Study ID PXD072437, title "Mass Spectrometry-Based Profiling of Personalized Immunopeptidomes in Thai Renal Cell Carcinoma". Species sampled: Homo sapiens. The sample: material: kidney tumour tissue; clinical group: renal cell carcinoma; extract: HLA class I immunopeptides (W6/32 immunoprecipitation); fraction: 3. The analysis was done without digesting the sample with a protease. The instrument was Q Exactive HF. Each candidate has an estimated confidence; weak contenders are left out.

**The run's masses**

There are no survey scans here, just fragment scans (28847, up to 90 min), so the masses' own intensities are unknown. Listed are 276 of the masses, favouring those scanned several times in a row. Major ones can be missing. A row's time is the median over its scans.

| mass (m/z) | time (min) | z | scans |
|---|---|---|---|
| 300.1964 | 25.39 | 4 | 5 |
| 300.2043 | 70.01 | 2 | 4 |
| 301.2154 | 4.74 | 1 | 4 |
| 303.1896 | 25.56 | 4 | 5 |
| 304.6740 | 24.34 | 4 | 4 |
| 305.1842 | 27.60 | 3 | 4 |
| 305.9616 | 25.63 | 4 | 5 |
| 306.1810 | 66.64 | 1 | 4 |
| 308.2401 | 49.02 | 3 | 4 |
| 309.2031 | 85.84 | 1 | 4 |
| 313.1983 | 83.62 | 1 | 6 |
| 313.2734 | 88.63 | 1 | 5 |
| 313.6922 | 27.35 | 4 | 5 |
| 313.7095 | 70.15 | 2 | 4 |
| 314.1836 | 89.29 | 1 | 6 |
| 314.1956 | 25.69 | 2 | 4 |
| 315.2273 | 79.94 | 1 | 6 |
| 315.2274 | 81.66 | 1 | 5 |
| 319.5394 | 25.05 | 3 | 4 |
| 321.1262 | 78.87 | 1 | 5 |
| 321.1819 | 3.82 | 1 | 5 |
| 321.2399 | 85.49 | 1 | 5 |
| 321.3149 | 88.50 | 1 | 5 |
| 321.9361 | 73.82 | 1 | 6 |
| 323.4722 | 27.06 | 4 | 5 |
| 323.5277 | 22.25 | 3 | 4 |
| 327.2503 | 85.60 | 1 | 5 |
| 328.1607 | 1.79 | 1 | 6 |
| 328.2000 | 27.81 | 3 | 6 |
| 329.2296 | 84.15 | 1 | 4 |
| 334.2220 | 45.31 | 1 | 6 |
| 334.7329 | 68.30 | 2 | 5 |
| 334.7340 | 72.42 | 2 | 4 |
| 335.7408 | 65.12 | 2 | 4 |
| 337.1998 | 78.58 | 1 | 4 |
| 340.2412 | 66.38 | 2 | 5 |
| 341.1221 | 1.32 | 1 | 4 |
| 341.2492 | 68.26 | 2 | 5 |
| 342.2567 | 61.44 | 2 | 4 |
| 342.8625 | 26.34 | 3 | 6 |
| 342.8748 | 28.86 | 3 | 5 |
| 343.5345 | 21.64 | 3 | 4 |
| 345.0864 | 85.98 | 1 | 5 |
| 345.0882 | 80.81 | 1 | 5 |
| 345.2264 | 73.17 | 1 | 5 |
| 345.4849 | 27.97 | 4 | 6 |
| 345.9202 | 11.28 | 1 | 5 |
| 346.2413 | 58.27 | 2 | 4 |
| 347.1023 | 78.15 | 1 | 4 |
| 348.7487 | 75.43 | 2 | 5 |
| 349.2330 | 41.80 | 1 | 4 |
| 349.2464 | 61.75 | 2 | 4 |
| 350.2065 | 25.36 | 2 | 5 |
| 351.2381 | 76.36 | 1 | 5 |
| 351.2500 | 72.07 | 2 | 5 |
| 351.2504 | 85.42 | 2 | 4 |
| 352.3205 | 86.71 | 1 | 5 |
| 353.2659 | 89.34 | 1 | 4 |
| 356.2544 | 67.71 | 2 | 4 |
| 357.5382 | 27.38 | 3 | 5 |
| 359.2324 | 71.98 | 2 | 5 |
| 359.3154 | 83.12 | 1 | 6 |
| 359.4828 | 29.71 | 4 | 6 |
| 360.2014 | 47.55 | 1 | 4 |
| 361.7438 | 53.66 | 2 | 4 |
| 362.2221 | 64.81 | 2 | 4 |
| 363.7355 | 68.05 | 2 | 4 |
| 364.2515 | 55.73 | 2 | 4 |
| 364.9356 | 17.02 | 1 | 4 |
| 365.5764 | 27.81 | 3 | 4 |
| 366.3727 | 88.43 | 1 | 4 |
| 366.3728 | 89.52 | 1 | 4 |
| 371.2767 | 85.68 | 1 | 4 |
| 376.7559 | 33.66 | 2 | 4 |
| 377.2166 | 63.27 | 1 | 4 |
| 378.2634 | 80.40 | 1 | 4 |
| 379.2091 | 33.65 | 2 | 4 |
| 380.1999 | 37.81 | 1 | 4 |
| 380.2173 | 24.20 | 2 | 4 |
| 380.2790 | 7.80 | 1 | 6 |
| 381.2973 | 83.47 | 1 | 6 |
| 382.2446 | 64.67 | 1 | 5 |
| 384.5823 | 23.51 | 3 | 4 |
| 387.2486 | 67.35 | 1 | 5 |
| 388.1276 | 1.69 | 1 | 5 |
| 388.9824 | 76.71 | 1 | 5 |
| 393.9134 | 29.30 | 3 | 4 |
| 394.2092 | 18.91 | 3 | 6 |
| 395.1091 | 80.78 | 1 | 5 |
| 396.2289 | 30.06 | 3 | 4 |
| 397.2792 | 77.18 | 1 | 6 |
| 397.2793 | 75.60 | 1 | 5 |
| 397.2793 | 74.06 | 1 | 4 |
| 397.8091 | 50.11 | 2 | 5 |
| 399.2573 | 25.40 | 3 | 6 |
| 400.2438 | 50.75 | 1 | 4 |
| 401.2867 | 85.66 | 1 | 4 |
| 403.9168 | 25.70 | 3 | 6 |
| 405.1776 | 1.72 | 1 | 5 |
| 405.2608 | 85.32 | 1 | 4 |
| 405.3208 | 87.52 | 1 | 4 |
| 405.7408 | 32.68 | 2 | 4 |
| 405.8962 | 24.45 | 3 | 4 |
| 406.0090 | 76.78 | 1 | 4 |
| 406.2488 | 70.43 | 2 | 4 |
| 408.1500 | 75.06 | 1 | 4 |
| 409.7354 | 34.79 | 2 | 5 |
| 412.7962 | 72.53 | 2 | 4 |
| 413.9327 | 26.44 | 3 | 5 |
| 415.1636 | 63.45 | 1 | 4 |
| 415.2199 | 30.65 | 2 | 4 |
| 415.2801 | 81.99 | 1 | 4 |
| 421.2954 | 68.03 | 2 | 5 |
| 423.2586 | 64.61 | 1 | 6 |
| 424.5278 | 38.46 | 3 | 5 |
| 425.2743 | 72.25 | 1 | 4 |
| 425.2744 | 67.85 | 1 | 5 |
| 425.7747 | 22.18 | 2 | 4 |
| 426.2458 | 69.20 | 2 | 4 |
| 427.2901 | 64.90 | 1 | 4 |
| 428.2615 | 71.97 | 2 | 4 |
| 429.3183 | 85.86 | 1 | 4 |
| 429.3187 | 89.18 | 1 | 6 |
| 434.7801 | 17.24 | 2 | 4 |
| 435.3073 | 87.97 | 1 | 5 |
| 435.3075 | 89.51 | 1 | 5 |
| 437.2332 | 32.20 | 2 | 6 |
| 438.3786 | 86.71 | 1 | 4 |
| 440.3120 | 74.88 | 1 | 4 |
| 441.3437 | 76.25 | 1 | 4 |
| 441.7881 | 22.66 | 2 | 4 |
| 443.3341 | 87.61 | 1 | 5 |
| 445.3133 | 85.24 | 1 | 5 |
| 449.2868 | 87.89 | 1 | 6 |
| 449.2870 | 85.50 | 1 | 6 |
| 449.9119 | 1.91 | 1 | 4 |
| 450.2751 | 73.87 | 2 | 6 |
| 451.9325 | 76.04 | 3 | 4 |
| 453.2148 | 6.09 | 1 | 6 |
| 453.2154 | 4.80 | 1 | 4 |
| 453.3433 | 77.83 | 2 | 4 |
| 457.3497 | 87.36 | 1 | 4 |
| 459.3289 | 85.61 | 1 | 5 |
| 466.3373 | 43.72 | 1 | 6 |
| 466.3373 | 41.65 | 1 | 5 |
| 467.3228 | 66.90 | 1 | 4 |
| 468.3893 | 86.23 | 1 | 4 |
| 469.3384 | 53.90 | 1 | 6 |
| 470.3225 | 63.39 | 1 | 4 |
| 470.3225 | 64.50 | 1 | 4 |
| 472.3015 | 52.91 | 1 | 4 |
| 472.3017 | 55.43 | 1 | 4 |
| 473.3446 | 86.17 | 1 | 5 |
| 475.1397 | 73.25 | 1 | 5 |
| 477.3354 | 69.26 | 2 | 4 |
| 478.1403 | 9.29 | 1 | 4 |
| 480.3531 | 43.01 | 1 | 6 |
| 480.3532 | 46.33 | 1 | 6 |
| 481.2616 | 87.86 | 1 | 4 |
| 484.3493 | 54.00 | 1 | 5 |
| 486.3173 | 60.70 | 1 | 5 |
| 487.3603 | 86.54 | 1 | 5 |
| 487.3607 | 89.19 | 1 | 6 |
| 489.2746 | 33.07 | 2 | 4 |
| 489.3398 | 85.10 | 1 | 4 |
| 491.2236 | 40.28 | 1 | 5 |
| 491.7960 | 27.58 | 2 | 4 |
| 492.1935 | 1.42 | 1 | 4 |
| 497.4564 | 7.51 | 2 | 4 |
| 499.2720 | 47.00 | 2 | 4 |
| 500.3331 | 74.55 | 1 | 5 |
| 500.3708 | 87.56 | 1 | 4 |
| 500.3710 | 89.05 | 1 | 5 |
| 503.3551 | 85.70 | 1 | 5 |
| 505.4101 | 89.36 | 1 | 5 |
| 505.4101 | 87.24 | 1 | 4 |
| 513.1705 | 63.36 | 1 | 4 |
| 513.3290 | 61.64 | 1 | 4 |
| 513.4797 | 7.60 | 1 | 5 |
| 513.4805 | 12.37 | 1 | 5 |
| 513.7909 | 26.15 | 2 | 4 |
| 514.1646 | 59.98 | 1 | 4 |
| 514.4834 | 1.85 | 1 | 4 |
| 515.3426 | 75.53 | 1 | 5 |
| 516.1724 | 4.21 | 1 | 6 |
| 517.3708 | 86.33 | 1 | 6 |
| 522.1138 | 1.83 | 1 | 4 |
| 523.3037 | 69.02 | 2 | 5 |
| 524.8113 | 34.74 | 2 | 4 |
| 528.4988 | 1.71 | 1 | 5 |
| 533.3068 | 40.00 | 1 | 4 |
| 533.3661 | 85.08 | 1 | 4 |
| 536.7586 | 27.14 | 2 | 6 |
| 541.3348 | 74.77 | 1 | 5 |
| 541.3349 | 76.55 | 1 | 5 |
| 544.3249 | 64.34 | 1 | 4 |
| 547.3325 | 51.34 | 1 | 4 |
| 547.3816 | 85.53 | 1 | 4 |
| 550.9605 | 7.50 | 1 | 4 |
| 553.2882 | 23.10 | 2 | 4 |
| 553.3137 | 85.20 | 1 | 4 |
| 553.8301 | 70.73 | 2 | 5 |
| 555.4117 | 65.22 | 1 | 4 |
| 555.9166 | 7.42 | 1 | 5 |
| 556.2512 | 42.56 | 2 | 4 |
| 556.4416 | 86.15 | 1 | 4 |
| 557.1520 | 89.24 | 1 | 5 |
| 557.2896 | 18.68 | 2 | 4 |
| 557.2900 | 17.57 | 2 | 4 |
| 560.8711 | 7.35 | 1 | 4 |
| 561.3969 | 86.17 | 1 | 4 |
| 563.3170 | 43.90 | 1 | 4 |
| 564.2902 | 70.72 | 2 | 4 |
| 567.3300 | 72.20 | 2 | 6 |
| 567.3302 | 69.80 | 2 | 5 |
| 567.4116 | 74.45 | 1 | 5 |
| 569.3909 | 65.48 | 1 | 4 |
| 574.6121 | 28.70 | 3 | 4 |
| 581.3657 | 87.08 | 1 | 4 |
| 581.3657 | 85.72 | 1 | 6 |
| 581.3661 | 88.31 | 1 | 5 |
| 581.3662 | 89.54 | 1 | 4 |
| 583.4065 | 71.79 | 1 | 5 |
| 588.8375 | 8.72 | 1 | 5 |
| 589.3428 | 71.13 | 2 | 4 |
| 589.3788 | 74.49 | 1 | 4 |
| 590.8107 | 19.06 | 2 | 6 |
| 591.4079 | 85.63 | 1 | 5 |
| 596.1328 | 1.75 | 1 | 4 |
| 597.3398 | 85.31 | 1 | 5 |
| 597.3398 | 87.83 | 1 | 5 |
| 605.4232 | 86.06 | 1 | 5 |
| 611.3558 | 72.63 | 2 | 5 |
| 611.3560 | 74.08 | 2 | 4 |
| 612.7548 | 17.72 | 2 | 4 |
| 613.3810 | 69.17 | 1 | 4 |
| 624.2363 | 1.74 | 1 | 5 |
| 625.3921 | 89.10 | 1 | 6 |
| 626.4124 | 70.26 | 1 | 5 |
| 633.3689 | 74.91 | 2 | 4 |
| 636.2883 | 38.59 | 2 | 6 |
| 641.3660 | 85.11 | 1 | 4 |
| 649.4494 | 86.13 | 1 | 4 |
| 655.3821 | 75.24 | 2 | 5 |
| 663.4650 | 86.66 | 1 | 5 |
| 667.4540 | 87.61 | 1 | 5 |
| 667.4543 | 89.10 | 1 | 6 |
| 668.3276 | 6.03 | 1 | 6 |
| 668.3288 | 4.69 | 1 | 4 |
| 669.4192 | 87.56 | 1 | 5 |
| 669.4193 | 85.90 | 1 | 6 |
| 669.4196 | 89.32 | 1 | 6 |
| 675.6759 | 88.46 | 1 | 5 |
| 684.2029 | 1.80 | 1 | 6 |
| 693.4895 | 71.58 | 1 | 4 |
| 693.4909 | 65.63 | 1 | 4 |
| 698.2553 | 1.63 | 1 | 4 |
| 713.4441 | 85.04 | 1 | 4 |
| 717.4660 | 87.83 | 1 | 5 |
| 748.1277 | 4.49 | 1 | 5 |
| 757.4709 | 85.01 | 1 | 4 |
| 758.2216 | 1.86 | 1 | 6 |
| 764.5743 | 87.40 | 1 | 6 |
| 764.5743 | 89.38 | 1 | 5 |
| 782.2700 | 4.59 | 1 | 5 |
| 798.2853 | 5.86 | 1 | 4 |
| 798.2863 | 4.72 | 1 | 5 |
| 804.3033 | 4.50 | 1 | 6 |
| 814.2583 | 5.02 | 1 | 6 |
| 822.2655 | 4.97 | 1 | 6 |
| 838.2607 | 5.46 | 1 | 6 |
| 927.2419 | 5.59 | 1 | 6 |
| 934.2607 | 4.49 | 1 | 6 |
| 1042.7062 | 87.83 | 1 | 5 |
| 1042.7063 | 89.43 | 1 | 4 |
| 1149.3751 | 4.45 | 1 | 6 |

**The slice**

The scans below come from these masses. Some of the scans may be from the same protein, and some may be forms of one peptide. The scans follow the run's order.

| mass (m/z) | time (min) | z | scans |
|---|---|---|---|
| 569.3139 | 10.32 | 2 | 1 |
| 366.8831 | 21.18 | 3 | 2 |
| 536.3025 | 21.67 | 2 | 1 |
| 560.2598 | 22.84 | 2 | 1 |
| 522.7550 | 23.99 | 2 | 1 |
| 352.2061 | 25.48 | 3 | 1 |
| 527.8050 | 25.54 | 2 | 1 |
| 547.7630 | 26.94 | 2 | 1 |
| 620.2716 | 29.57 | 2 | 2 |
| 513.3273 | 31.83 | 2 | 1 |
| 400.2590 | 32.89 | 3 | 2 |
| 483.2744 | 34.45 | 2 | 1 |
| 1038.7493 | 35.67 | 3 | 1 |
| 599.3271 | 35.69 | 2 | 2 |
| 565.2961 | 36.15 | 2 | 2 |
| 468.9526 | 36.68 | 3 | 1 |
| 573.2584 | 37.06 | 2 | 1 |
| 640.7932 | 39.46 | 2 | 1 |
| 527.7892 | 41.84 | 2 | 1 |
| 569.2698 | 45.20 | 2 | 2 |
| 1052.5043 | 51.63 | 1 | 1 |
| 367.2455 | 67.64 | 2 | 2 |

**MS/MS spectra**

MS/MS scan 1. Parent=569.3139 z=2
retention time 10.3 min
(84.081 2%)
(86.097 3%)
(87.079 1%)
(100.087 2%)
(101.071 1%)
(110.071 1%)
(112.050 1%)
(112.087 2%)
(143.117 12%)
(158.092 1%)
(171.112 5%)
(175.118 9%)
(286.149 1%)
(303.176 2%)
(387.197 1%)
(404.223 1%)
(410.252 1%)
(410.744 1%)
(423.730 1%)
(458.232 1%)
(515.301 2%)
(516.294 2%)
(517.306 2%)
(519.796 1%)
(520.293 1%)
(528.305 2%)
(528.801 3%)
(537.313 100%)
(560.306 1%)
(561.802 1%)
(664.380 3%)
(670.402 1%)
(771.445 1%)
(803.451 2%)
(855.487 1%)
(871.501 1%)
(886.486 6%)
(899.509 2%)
Top candidate: AVM(ox)RFLTQR
Confidence: almost certain, 99%
Protein: Amine oxidase [copper-containing] 2 (AOC2, O75106) (or a close relative)
Interpreted peaks:
86.097,immonium L/I
101.071,immonium Q
112.087,immonium R-NH3
143.117,a2+
158.092,y1-NH3+
171.112,b2+
175.118,y1+
286.149,y2-NH3+
303.176,y2+
387.197,y3-NH3+
404.223,y3+
410.744,y6++
517.306,y4+
537.313,parent-CH4SO++
560.306,parent-H2O++
664.380,y5+
670.402,b6-CH4SO+
771.445,b7-CH4SO+
803.451,y6-NH3+
899.509,b8-CH4SO+

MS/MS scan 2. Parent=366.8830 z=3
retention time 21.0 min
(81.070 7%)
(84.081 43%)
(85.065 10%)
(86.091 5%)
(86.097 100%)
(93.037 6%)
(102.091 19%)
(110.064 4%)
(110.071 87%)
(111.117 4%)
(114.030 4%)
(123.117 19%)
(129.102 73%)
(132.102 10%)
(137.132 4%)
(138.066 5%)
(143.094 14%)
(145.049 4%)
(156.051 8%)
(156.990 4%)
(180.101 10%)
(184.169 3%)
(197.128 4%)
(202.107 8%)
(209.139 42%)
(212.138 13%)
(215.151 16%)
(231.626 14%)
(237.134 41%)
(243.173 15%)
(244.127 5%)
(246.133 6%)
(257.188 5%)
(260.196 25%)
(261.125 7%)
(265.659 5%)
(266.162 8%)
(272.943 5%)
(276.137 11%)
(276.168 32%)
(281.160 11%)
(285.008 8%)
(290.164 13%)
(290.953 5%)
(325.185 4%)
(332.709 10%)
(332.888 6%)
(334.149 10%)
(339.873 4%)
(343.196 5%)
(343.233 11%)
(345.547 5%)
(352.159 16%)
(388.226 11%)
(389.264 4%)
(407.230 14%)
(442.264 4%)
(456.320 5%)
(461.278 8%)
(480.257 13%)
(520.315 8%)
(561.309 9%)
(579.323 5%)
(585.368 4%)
Top candidate: HVDKVIM(ox)KL
Confidence: almost certain, 99%
Protein: Cytoplasmic dynein 2 light intermediate chain 1 (DYNC2LI1, Q8TCX1)
Interpreted peaks:
84.081,immonium K-NH3
86.097,immonium L/I
110.064,b2-H2O++
110.071,immonium H
132.102,y1+
209.139,a2+
231.626,b4-H2O++
237.134,b2+
243.173,y2-NH3+
244.127,DK internal
260.196,y2+
261.125,IM(ox) internal
276.137,M(ox)K internal
281.160,b5-H2O++
290.164,b5++
334.149,b3-H2O+
343.196,VDK internal
343.233,y3-CH4SO+
345.547,parent-CH4SO+++
352.159,b3+
407.230,y3+
442.264,VDKV internal
456.320,y4-CH4SO+
480.257,b4+
520.315,y4+
561.309,b5-H2O+
579.323,b5+

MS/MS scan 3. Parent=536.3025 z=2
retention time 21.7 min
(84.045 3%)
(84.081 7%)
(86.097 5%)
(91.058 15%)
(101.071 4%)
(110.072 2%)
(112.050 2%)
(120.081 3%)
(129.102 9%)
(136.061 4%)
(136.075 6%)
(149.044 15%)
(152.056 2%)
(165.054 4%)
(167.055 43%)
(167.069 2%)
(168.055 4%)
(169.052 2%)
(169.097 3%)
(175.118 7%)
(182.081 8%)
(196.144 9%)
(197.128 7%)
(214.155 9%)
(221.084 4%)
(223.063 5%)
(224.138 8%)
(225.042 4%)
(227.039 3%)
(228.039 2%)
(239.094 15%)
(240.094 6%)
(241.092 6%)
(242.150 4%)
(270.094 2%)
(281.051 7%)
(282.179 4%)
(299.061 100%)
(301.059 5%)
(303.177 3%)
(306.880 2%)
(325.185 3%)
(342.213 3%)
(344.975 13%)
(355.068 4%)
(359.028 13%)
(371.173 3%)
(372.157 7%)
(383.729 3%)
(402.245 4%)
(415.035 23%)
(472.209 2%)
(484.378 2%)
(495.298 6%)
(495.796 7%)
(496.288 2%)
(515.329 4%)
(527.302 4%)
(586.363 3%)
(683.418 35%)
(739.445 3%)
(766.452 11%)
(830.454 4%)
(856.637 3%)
Top candidate: QLM(ox)PALVQR
Confidence: almost certain, 99%
Protein: Mitochondrial import inner membrane translocase subunit Tim10 B (TIMM10B, Q9Y5J6)
Interpreted peaks:
84.045,immonium Q-NH3
86.097,immonium L/I
101.071,a1+
175.118,y1+
214.155,a2+
224.138,b2-H2O+
242.150,b2+
282.179,PAL internal
303.177,y2+
325.185,b3-CH4SO+
342.213,y6++
371.173,b3-H2O+
372.157,b3-NH3+
402.245,y3+
515.329,y4+
527.302,parent-H2O++
586.363,y5+
683.418,y6+
766.452,y7-CH4SO+
830.454,y7+

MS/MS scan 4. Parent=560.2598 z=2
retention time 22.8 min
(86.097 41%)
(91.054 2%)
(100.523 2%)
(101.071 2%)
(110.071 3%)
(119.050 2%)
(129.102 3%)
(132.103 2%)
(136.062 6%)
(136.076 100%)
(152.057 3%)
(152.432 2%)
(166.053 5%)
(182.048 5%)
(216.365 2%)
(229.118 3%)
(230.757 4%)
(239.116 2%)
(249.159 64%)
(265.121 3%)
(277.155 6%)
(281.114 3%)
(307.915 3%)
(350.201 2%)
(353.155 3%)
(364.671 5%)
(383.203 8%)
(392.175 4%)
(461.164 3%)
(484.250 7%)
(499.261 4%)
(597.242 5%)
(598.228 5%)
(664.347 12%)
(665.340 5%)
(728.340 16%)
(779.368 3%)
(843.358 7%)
Top candidate: YIDPM(ox)THNL
Confidence: highly likely, 95%
Protein: DnaJ homolog subfamily C member 28 (DNAJC28, Q9NX36)
Interpreted peaks:
86.097,immonium L/I
110.071,immonium H
132.103,y1+
136.076,immonium Y
229.118,y2-NH3+
249.159,a2+
277.155,b2+
353.155,THN internal
364.671,y6++
383.203,y3+
392.175,b3+
484.250,y4+
597.242,PM(ox)THN internal
728.340,y6+
779.368,y7-CH4SO+
843.358,y7+

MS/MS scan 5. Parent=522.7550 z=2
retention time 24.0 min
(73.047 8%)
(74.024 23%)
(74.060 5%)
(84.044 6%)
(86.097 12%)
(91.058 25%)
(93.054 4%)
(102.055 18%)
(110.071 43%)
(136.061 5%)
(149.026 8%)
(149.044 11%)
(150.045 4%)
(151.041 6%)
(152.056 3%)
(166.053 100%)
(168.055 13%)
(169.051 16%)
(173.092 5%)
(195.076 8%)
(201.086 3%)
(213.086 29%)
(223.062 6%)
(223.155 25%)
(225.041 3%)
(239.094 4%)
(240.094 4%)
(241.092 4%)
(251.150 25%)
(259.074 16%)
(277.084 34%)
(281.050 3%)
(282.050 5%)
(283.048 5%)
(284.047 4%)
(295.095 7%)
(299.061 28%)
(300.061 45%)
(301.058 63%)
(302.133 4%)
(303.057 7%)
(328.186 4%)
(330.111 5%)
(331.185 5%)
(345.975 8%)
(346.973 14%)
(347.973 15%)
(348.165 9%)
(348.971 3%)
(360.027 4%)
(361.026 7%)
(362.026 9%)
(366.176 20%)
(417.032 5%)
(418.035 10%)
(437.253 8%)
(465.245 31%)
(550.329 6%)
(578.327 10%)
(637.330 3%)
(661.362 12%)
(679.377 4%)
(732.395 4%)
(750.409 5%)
Top candidate: HIDVITAEM(ox)
Confidence: almost certain, 99%
Protein: Structural maintenance of chromosomes protein 3 (SMC3, Q9UQE7)
Interpreted peaks:
74.060,immonium T
84.044,immonium E-H2O
86.097,immonium L/I
102.055,immonium E
110.071,immonium H
166.053,y1+
173.092,TA internal
201.086,AE internal
223.155,a2+
251.150,b2+
277.084,y2-H2O+
295.095,y2+
302.133,y3-CH4SO+
328.186,IDV internal
331.185,b6-H2O++
348.165,b3-H2O+
366.176,b3+
465.245,b4+
550.329,a5+
578.327,b5+
661.362,b6-H2O+
679.377,b6+
732.395,b7-H2O+
750.409,b7+

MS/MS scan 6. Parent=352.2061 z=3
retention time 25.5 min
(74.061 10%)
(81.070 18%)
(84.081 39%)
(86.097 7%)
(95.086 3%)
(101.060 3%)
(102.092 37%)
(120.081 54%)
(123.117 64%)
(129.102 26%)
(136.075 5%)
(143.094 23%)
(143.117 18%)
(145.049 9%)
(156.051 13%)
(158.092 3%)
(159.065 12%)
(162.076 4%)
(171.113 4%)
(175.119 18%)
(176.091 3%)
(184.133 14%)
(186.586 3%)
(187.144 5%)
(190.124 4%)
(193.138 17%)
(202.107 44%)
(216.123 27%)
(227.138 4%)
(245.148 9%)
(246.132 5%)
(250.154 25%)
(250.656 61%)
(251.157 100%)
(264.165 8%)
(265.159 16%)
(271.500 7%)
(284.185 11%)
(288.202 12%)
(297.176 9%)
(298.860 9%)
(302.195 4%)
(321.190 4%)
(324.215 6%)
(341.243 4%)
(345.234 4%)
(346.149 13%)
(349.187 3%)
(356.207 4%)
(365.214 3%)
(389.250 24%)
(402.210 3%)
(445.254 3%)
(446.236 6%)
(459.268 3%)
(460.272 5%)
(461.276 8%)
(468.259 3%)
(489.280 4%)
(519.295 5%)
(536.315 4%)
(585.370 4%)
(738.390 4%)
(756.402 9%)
Top candidate: AVKGYFTLR
Confidence: almost certain, 99%
Protein: General transcription factor 3C polypeptide 4 (GTF3C4, Q9UKN8)
Interpreted peaks:
74.061,immonium T
84.081,immonium K-NH3
86.097,immonium L/I
120.081,immonium F
136.075,immonium Y
143.117,a2+
158.092,y1-NH3+
171.113,b2+
175.119,y1+
288.202,y2+
389.250,y3+
519.295,b5+
536.315,y4+
738.390,y6-H2O+
756.402,y6+

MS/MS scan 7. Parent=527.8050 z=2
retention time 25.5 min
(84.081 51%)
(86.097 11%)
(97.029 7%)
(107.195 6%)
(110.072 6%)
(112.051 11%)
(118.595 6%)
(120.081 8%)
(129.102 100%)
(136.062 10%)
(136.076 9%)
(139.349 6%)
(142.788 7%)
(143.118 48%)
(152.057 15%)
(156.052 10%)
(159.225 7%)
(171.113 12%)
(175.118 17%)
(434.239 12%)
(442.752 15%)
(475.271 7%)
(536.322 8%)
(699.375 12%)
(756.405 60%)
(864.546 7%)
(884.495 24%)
Same neutral mass as scan 6, in a different charge state and at about the same time. The peaks in common include that scan's b2+, y1+, y4+ and y6+.
Top candidate: AVKGYFTLR
Confidence: almost certain, 99%
Protein: General transcription factor 3C polypeptide 4 (GTF3C4, Q9UKN8)
Interpreted peaks:
84.081,immonium K-NH3
86.097,immonium L/I
120.081,immonium F
136.076,immonium Y
143.118,a2+
171.113,b2+
175.118,y1+
434.239,y7-NH3++
442.752,y7++
536.322,y4+
699.375,y5+
756.405,y6+
884.495,y7+

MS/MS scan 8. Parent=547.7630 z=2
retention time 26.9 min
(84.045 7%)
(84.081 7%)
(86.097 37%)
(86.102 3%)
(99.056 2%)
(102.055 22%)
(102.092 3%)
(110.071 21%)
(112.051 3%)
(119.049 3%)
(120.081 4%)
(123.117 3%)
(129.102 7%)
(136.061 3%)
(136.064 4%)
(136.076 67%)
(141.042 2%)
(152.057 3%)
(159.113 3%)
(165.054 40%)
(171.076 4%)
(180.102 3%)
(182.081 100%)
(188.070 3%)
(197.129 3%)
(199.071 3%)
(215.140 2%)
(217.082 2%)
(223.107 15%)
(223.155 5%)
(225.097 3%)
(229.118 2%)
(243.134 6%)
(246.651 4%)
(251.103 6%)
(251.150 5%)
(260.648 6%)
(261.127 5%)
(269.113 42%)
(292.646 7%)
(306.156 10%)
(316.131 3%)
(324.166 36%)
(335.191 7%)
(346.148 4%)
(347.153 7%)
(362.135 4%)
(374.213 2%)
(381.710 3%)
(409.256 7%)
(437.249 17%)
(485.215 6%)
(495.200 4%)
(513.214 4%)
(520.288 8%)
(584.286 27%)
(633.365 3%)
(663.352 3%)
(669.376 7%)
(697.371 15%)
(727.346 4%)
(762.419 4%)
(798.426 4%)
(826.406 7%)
Top candidate: VSHIM(ox)LESY
Confidence: almost certain, 99%
Protein: COP9 signalosome complex subunit 3 (COPS3, Q9UNS2)
Interpreted peaks:
84.045,immonium E-H2O
86.097,immonium L/I
102.055,immonium E
110.071,immonium H
136.076,immonium Y
159.113,a2+
182.081,y1+
199.071,ES-H2O internal
215.140,LE-CO internal
217.082,ES internal
223.155,HI-CO internal
225.097,SH internal
243.134,LE internal
251.103,y2-H2O+
251.150,HI internal
261.127,IM(ox) internal
269.113,y2+
292.646,b5++
306.156,b3-H2O+
324.166,b3+
374.213,IM(ox)L internal
409.256,a4+
437.249,b4+
485.215,SHIM(ox) internal
520.288,b5-CH4SO+
584.286,b5+
669.376,a6+
697.371,b6+
762.419,b7-CH4SO+
826.406,b7+

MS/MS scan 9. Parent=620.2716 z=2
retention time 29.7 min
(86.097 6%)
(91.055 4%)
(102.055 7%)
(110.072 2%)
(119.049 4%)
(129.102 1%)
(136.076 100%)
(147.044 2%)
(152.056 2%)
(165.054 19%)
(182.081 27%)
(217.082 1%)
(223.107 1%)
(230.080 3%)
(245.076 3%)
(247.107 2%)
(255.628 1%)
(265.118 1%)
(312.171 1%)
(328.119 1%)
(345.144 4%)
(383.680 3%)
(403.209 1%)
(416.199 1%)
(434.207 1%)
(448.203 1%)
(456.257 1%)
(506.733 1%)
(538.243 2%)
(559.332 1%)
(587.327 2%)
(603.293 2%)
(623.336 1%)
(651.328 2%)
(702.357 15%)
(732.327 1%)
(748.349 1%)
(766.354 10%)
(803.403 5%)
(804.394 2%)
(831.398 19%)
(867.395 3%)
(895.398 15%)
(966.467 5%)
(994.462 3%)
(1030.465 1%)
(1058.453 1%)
Top candidate: YM(ox)RALDEYY
Confidence: almost certain, 99%
Protein: V-type proton ATPase catalytic subunit A (ATP6V1A, P38606)
Interpreted peaks:
86.097,immonium L/I
102.055,immonium E
136.076,immonium Y
182.081,y1+
217.082,DE-CO internal
245.076,DE internal
247.107,b2-CH4SO+
345.144,y2+
383.680,b6++
403.209,b3-CH4SO+
448.203,b7++
456.257,RALD internal
538.243,b4+
587.327,b5-CH4SO+
623.336,a5+
651.328,b5+
702.357,b6-CH4SO+
748.349,b6-H2O+
766.354,b6+
831.398,b7-CH4SO+
895.398,b7+
994.462,b8-CH4SO+
1030.465,a8+
1058.453,b8+

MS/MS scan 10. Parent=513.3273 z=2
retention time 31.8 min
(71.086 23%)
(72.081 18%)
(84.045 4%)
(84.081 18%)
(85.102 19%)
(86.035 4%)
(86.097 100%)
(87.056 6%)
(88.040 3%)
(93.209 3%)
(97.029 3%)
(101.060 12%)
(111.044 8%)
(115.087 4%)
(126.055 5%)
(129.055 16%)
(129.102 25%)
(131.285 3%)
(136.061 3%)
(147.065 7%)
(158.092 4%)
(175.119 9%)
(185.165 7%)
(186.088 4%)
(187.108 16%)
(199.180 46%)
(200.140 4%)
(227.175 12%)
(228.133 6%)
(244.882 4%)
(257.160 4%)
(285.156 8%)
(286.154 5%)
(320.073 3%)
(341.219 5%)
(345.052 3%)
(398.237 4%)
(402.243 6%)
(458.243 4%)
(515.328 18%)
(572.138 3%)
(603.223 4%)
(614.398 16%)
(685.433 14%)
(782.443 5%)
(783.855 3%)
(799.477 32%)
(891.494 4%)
Top candidate: LLNAVIVQR
Confidence: almost certain, 99%
Protein: NSFL1 cofactor p47 (NSFL1C, Q9UNZ2)
Interpreted peaks:
72.081,immonium V
84.045,immonium Q-NH3
86.097,immonium L/I
87.056,immonium N
158.092,y1-NH3+
175.119,y1+
186.088,NA internal
199.180,a2+
200.140,LN-CO internal
227.175,b2+
228.133,LN internal
285.156,NAV internal
286.154,y2-NH3+
341.219,b3+
398.237,LNAV internal
402.243,y3+
515.328,y4+
614.398,y5+
685.433,y6+
782.443,y7-NH3+
799.477,y7+

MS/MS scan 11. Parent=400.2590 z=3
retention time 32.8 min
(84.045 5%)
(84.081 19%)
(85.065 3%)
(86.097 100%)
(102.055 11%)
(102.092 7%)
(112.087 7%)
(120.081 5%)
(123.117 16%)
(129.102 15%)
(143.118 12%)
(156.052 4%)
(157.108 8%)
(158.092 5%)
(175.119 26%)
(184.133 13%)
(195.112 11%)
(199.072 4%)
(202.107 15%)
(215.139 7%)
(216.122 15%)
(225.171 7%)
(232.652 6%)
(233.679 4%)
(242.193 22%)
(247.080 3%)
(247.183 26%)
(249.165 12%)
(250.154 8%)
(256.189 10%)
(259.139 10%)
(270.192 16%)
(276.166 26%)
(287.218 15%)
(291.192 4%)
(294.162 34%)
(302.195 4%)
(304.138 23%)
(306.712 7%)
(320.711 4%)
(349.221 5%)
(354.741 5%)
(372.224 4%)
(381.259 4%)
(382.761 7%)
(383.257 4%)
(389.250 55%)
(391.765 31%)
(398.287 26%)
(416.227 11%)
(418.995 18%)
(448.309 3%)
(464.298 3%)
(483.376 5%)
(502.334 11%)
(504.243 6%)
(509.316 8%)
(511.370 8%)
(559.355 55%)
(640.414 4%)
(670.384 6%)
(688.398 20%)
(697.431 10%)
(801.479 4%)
Top candidate: RIKLEGIITR
Confidence: almost certain, 99%
Protein: Structural maintenance of chromosomes protein 3 (SMC3, Q9UQE7)
Interpreted peaks:
84.045,immonium E-H2O
84.081,immonium K-NH3
86.097,immonium L/I
102.055,immonium E
112.087,immonium R-NH3
157.108,y1-H2O+
158.092,y1-NH3+
175.119,y1+
215.139,IT internal
247.183,b4-H2O++
256.189,b4++
259.139,y2-NH3+
270.192,b2+
276.166,y2+
320.711,b5++
349.221,b6++
372.224,y3-NH3+
381.259,b3-NH3+
389.250,y3+
398.287,b3+
483.376,a4+
502.334,y4+
511.370,b4+
559.355,y5+
640.414,b5+
670.384,y6-H2O+
688.398,y6+
697.431,b6+
801.479,y7+

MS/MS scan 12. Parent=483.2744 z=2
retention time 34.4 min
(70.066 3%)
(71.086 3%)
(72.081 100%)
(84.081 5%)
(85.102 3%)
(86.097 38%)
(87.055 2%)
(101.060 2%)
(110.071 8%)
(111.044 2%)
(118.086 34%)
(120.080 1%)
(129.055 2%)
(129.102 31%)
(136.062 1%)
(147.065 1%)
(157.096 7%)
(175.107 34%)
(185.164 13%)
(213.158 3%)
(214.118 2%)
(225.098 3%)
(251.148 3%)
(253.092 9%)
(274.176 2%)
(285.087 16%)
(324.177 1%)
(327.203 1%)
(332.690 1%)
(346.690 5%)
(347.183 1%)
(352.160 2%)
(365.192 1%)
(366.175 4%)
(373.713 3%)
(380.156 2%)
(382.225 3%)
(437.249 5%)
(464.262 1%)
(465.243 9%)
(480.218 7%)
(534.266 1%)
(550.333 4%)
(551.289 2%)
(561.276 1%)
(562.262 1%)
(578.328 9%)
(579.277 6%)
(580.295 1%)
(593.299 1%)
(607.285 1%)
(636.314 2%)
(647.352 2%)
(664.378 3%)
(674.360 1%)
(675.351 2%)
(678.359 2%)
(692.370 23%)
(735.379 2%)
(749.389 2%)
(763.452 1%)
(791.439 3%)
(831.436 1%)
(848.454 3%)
Top candidate: LVDHLNVGV
Confidence: almost certain, 99%
Protein: Biogenesis of lysosome-related organelles complex 1 subunit 1 (BLOC1S1, P78537)
Interpreted peaks:
72.081,immonium V
86.097,immonium L/I
87.055,immonium N
110.071,immonium H
118.086,y1+
157.096,y2-H2O+
175.107,y2+
185.164,a2+
213.158,b2+
214.118,NV internal
225.098,DH-CO internal
251.148,HL internal
253.092,DH internal
274.176,y3+
327.203,LNV internal
346.690,b6++
352.160,VDH internal
365.192,HLN internal
366.175,DHL internal
437.249,a4+
464.262,HLNV internal
465.243,b4+
480.218,DHLN internal
550.333,a5+
578.328,b5+
664.378,a6+
674.360,b6-H2O+
675.351,b6-NH3+
692.370,b6+
735.379,y7-H2O+
791.439,b7+
831.436,b8-NH3+
848.454,b8+

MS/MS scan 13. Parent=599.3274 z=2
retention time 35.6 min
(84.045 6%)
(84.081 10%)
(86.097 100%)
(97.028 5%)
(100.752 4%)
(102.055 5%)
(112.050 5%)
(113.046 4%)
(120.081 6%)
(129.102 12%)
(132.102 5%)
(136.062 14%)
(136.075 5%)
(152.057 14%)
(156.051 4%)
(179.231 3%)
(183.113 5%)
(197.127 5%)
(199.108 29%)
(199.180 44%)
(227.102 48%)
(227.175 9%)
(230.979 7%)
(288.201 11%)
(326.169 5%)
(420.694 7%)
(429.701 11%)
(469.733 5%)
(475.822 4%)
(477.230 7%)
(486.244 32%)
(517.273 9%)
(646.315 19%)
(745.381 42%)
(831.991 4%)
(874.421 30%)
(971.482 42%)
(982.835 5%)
Top candidate: ILPEVENDRL
Confidence: almost certain, 99%
Protein: E3 ubiquitin-protein ligase RNF19A (RNF19A, Q9NV58)
Interpreted peaks:
84.045,immonium E-H2O
86.097,immonium L/I
102.055,immonium E
132.102,y1+
199.108,PE-CO internal
199.180,a2+
227.102,PE internal
227.175,b2+
288.201,y2+
326.169,PEV internal
477.230,y8-H2O++
486.244,y8++
517.273,y4+
646.315,y5+
745.381,y6+
874.421,y7+
971.482,y8+

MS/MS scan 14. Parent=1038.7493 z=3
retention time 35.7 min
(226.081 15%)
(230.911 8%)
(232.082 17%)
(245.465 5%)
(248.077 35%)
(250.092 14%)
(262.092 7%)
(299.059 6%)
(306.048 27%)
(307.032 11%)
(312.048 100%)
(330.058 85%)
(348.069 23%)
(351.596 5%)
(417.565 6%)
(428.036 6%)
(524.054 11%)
Top candidate: unknown

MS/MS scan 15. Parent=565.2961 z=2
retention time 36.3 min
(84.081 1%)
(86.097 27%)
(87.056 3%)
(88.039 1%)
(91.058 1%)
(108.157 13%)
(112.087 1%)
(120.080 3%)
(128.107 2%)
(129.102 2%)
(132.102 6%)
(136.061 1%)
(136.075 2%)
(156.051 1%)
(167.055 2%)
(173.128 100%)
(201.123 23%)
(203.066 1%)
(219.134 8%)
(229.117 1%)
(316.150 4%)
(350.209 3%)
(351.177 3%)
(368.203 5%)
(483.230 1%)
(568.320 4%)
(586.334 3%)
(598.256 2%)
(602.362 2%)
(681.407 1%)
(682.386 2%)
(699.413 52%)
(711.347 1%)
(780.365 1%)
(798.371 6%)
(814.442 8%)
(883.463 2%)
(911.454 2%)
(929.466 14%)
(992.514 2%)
Top candidate: SLDDPNRISL
Confidence: almost certain, 99%
Protein: Zinc finger and BTB domain-containing protein 21 (ZBTB21, Q9ULJ3)
Interpreted peaks:
86.097,immonium L/I
87.056,immonium N
88.039,immonium D
112.087,immonium R-NH3
132.102,y1+
173.128,a2+
201.123,b2+
219.134,y2+
229.117,LD internal
316.150,b3+
350.209,y6++
368.203,PNR internal
483.230,DPNR internal
568.320,PNRIS internal
602.362,y5+
681.407,y6-H2O+
682.386,y6-NH3+
699.413,y6+
780.365,b7-H2O+
798.371,b7+
814.442,y7+
883.463,a8+
911.454,b8+
929.466,y8+

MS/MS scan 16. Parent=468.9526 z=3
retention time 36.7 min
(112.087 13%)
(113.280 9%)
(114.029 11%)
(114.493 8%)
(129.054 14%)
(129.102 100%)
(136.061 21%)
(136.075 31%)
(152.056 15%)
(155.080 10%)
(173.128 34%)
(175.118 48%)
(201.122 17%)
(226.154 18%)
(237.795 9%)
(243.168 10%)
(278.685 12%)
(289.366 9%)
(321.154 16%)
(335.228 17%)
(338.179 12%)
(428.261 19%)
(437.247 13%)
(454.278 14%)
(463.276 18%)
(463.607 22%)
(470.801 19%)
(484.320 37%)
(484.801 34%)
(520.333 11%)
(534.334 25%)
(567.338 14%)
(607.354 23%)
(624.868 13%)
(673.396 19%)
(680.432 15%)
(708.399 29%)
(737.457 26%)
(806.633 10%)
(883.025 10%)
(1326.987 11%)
Top candidate: RLRSAITGLVYR
Confidence: almost certain, 99%
Protein: ATP-binding cassette sub-family C member 6 (ABCC6, O95255)
Interpreted peaks:
112.087,immonium R-NH3
136.075,immonium Y
175.118,y1+
321.154,y2-NH3+
338.179,y2+
428.261,b8++
437.247,y3+
463.276,parent-NH3+++
463.607,parent-NH3+++ isotope
484.801,b9++
534.334,b10++
567.338,b5-NH3+
607.354,y5+
624.868,y11++
708.399,y6+

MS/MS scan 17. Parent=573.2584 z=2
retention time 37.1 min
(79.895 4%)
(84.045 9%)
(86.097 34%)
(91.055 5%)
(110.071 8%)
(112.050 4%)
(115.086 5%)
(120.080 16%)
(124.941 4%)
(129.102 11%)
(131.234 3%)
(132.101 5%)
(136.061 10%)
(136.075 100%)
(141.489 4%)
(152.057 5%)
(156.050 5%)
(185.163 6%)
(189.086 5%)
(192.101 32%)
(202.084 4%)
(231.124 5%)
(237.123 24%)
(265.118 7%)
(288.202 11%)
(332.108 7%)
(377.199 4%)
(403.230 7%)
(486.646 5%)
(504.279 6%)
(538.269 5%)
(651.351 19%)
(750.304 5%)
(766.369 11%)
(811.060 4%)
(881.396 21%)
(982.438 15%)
Top candidate: YTDDFTDRL
Confidence: almost certain, 99%
Protein: UPF0696 protein C11orf68 (C11orf68, Q9H3H3)
Interpreted peaks:
86.097,immonium L/I
120.080,immonium F
132.101,y1+
136.075,immonium Y
237.123,a2+
265.118,b2+
288.202,y2+
332.108,TDD internal
403.230,y3+
504.279,y4+
651.351,y5+
766.369,y6+
881.396,y7+
982.438,y8+

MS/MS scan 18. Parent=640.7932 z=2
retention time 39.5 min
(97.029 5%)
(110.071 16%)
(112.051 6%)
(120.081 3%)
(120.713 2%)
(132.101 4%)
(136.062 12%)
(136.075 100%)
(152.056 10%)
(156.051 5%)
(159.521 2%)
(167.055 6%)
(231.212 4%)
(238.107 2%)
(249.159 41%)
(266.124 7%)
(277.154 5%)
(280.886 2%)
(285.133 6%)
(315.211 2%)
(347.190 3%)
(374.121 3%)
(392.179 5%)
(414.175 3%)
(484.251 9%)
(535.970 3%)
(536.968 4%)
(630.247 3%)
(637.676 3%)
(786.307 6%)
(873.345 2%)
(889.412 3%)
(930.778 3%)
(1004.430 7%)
Top candidate: YLDEEFHQSL
Confidence: almost certain, 99%
Protein: E3 ubiquitin-protein ligase HECW1 (HECW1, Q76N89) (or a close relative)
Interpreted peaks:
110.071,immonium H
120.081,immonium F
132.101,y1+
136.075,immonium Y
249.159,a2+
266.124,HQ internal
277.154,b2+
285.133,FH internal
347.190,y3+
374.121,DEE internal
392.179,b3+
414.175,EFH internal
484.251,y4+
889.412,y7+
1004.430,y8+

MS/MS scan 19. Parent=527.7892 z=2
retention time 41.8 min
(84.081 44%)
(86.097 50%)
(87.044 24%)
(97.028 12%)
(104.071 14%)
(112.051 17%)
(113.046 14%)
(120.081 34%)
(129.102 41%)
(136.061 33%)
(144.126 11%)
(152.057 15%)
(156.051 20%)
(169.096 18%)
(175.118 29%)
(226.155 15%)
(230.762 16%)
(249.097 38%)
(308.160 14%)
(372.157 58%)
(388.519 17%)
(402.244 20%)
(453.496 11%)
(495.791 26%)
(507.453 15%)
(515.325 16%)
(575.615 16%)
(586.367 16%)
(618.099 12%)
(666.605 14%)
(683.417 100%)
Compared with scan 3, the neutral mass is about 17.03 Da lighter. Recurring here: scan 3's y1+, y3+, y4+, y5+ and y6+.
Top candidate: (pyro)-QLM(ox)PALVQR
Confidence: almost certain, 99%
Protein: Mitochondrial import inner membrane translocase subunit Tim10 B (TIMM10B, Q9Y5J6)
Interpreted peaks:
86.097,immonium L/I
175.118,y1+
308.160,b3-CH4SO+
372.157,b3+
402.244,y3+
495.791,parent-CH4SO++
515.325,y4+
586.367,y5+
683.417,y6+

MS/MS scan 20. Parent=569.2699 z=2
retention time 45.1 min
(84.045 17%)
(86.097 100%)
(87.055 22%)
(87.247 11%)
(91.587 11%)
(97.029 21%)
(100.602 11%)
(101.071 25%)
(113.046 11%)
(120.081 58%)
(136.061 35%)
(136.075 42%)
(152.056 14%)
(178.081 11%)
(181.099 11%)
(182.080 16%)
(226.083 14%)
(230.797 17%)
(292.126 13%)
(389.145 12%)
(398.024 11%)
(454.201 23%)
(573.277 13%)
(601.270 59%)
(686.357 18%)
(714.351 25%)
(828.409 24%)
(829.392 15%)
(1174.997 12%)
Top candidate: (pyro)-QARDFINQY
Confidence: almost certain, 99%
Protein: Nitric oxide synthase 3 (NOS3, P29474)
Interpreted peaks:
84.045,a1+
86.097,immonium L/I
87.055,immonium N
101.071,immonium Q
120.081,immonium F
136.075,immonium Y
182.080,y1+
292.126,y2-H2O+
454.201,b4+
573.277,a5+
601.270,b5+
686.357,a6+
714.351,b6+

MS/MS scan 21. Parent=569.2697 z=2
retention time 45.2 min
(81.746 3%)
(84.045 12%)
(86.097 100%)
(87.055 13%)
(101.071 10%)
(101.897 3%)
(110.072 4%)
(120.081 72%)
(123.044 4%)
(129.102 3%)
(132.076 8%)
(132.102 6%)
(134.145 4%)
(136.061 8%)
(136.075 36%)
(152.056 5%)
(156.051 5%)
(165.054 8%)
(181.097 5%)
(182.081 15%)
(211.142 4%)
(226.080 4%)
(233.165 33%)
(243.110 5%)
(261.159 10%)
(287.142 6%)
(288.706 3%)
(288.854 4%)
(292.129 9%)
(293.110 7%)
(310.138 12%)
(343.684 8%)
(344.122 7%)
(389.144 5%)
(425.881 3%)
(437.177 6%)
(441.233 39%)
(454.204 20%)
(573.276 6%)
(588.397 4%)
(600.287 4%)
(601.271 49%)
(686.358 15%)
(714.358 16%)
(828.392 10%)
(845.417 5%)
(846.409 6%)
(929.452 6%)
The same precursor as scan 20 and at about the same time. Shared peaks include scan 20's b4+, b5+, b6+ and y1+.
Top candidate: (pyro)-QARDFINQY
Confidence: almost certain, 99%
Protein: Nitric oxide synthase 3 (NOS3, P29474)
Interpreted peaks:
84.045,a1+
86.097,immonium L/I
87.055,immonium N
101.071,immonium Q
120.081,immonium F
136.075,immonium Y
182.081,y1+
233.165,FI-CO internal
243.110,NQ internal
261.159,FI internal
292.129,y2-H2O+
293.110,y2-NH3+
310.138,y2+
437.177,b4-NH3+
454.204,b4+
573.276,a5+
601.271,b5+
686.358,a6+
714.358,b6+
828.392,b7+

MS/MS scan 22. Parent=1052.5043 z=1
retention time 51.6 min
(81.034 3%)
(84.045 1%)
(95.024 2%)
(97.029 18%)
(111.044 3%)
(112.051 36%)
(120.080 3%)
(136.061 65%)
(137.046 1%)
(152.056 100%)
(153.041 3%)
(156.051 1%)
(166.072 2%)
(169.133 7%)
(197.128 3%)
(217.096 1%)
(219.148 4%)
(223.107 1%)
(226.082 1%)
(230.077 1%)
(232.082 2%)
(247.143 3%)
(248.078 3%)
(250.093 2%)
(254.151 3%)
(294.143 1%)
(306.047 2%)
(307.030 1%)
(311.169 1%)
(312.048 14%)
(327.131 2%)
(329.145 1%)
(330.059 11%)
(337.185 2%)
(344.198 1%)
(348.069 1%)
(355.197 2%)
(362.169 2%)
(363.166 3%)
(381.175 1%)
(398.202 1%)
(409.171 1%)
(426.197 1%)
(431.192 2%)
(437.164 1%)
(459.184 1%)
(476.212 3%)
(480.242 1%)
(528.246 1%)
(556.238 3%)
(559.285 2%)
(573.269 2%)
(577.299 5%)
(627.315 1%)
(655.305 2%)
Top candidate: FVDNPVGTGF
Confidence: highly likely, 90%
Protein: Retinoid-inducible serine carboxypeptidase (SCPEP1, Q9HB40)
Interpreted peaks:
120.080,immonium F
219.148,a2+
223.107,y2+
247.143,b2+
362.169,b3+
363.166,y4-H2O+
381.175,y4+
476.212,b4+
480.242,y5+
556.238,b5-NH3+
559.285,y6-H2O+
573.269,b5+
577.299,y6+
655.305,b6-NH3+

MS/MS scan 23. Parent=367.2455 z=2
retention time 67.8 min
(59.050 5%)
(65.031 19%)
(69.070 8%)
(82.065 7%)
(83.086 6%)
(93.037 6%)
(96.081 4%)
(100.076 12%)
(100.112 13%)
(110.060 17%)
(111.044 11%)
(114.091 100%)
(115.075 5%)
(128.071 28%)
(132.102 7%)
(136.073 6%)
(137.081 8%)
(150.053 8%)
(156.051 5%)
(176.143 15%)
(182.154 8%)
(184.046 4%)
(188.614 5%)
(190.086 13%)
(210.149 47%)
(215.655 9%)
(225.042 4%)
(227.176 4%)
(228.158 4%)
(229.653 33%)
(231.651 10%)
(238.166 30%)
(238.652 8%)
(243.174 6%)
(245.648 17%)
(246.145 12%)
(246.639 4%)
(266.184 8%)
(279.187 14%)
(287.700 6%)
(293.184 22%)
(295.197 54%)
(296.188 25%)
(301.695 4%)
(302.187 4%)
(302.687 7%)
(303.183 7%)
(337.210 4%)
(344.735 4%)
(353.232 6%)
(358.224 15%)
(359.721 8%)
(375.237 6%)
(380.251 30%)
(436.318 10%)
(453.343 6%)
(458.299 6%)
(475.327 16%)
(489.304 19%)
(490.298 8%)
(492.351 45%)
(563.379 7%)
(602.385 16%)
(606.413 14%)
Top candidate: none found

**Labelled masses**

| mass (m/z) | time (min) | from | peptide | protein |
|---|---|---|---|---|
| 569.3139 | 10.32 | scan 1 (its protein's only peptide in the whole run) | AVM(ox)RFLTQR | AOC2 (or a close relative) (rests on one peptide) |
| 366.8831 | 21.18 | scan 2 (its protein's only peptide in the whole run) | HVDKVIM(ox)KL | DYNC2LI1 (rests on one peptide) |
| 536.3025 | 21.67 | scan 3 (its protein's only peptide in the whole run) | QLM(ox)PALVQR | TIMM10B (rests on one peptide) |
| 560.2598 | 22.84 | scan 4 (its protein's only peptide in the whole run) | YIDPM(ox)THNL | DNAJC28 (rests on one peptide) |
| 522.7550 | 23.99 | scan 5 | HIDVITAEM(ox) | SMC3 |
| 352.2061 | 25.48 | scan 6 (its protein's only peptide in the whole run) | AVKGYFTLR | GTF3C4 (rests on one peptide) |
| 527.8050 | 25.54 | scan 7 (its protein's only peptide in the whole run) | AVKGYFTLR | GTF3C4 (rests on one peptide) |
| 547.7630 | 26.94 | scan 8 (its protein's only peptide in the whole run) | VSHIM(ox)LESY | COPS3 (rests on one peptide) |
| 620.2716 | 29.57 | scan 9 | YM(ox)RALDEYY | ATP6V1A |
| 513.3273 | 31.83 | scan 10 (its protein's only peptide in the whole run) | LLNAVIVQR | NSFL1C (rests on one peptide) |
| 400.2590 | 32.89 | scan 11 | RIKLEGIITR | SMC3 |
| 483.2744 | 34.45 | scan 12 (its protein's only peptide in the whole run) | LVDHLNVGV | BLOC1S1 (rests on one peptide) |
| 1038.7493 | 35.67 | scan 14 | unknown | - |
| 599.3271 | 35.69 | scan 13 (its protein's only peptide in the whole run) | ILPEVENDRL | RNF19A (rests on one peptide) |
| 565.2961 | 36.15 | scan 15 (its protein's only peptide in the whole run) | SLDDPNRISL | ZBTB21 (rests on one peptide) |
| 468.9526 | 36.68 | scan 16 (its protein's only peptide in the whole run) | RLRSAITGLVYR | ABCC6 (rests on one peptide) |
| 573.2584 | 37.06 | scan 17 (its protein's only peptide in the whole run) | YTDDFTDRL | C11orf68 (rests on one peptide) |
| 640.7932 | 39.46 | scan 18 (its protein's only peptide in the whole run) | YLDEEFHQSL | HECW1 (or a close relative) (rests on one peptide) |
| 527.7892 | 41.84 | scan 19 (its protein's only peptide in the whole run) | (pyro)-QLM(ox)PALVQR | TIMM10B (rests on one peptide) |
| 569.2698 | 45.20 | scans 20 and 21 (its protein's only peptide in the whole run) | (pyro)-QARDFINQY | NOS3 (rests on one peptide) |
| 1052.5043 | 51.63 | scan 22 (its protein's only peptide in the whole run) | FVDNPVGTGF | SCPEP1 (rests on one peptide) |
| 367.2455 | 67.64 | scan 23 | unknown | - |

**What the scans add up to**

- Scans 5 and 11: 2 peptides of Structural maintenance of chromosomes protein 3 (SMC3, Q9UQE7). These scans cover residues 818-827 and 1197-1205 of its 1217 residues.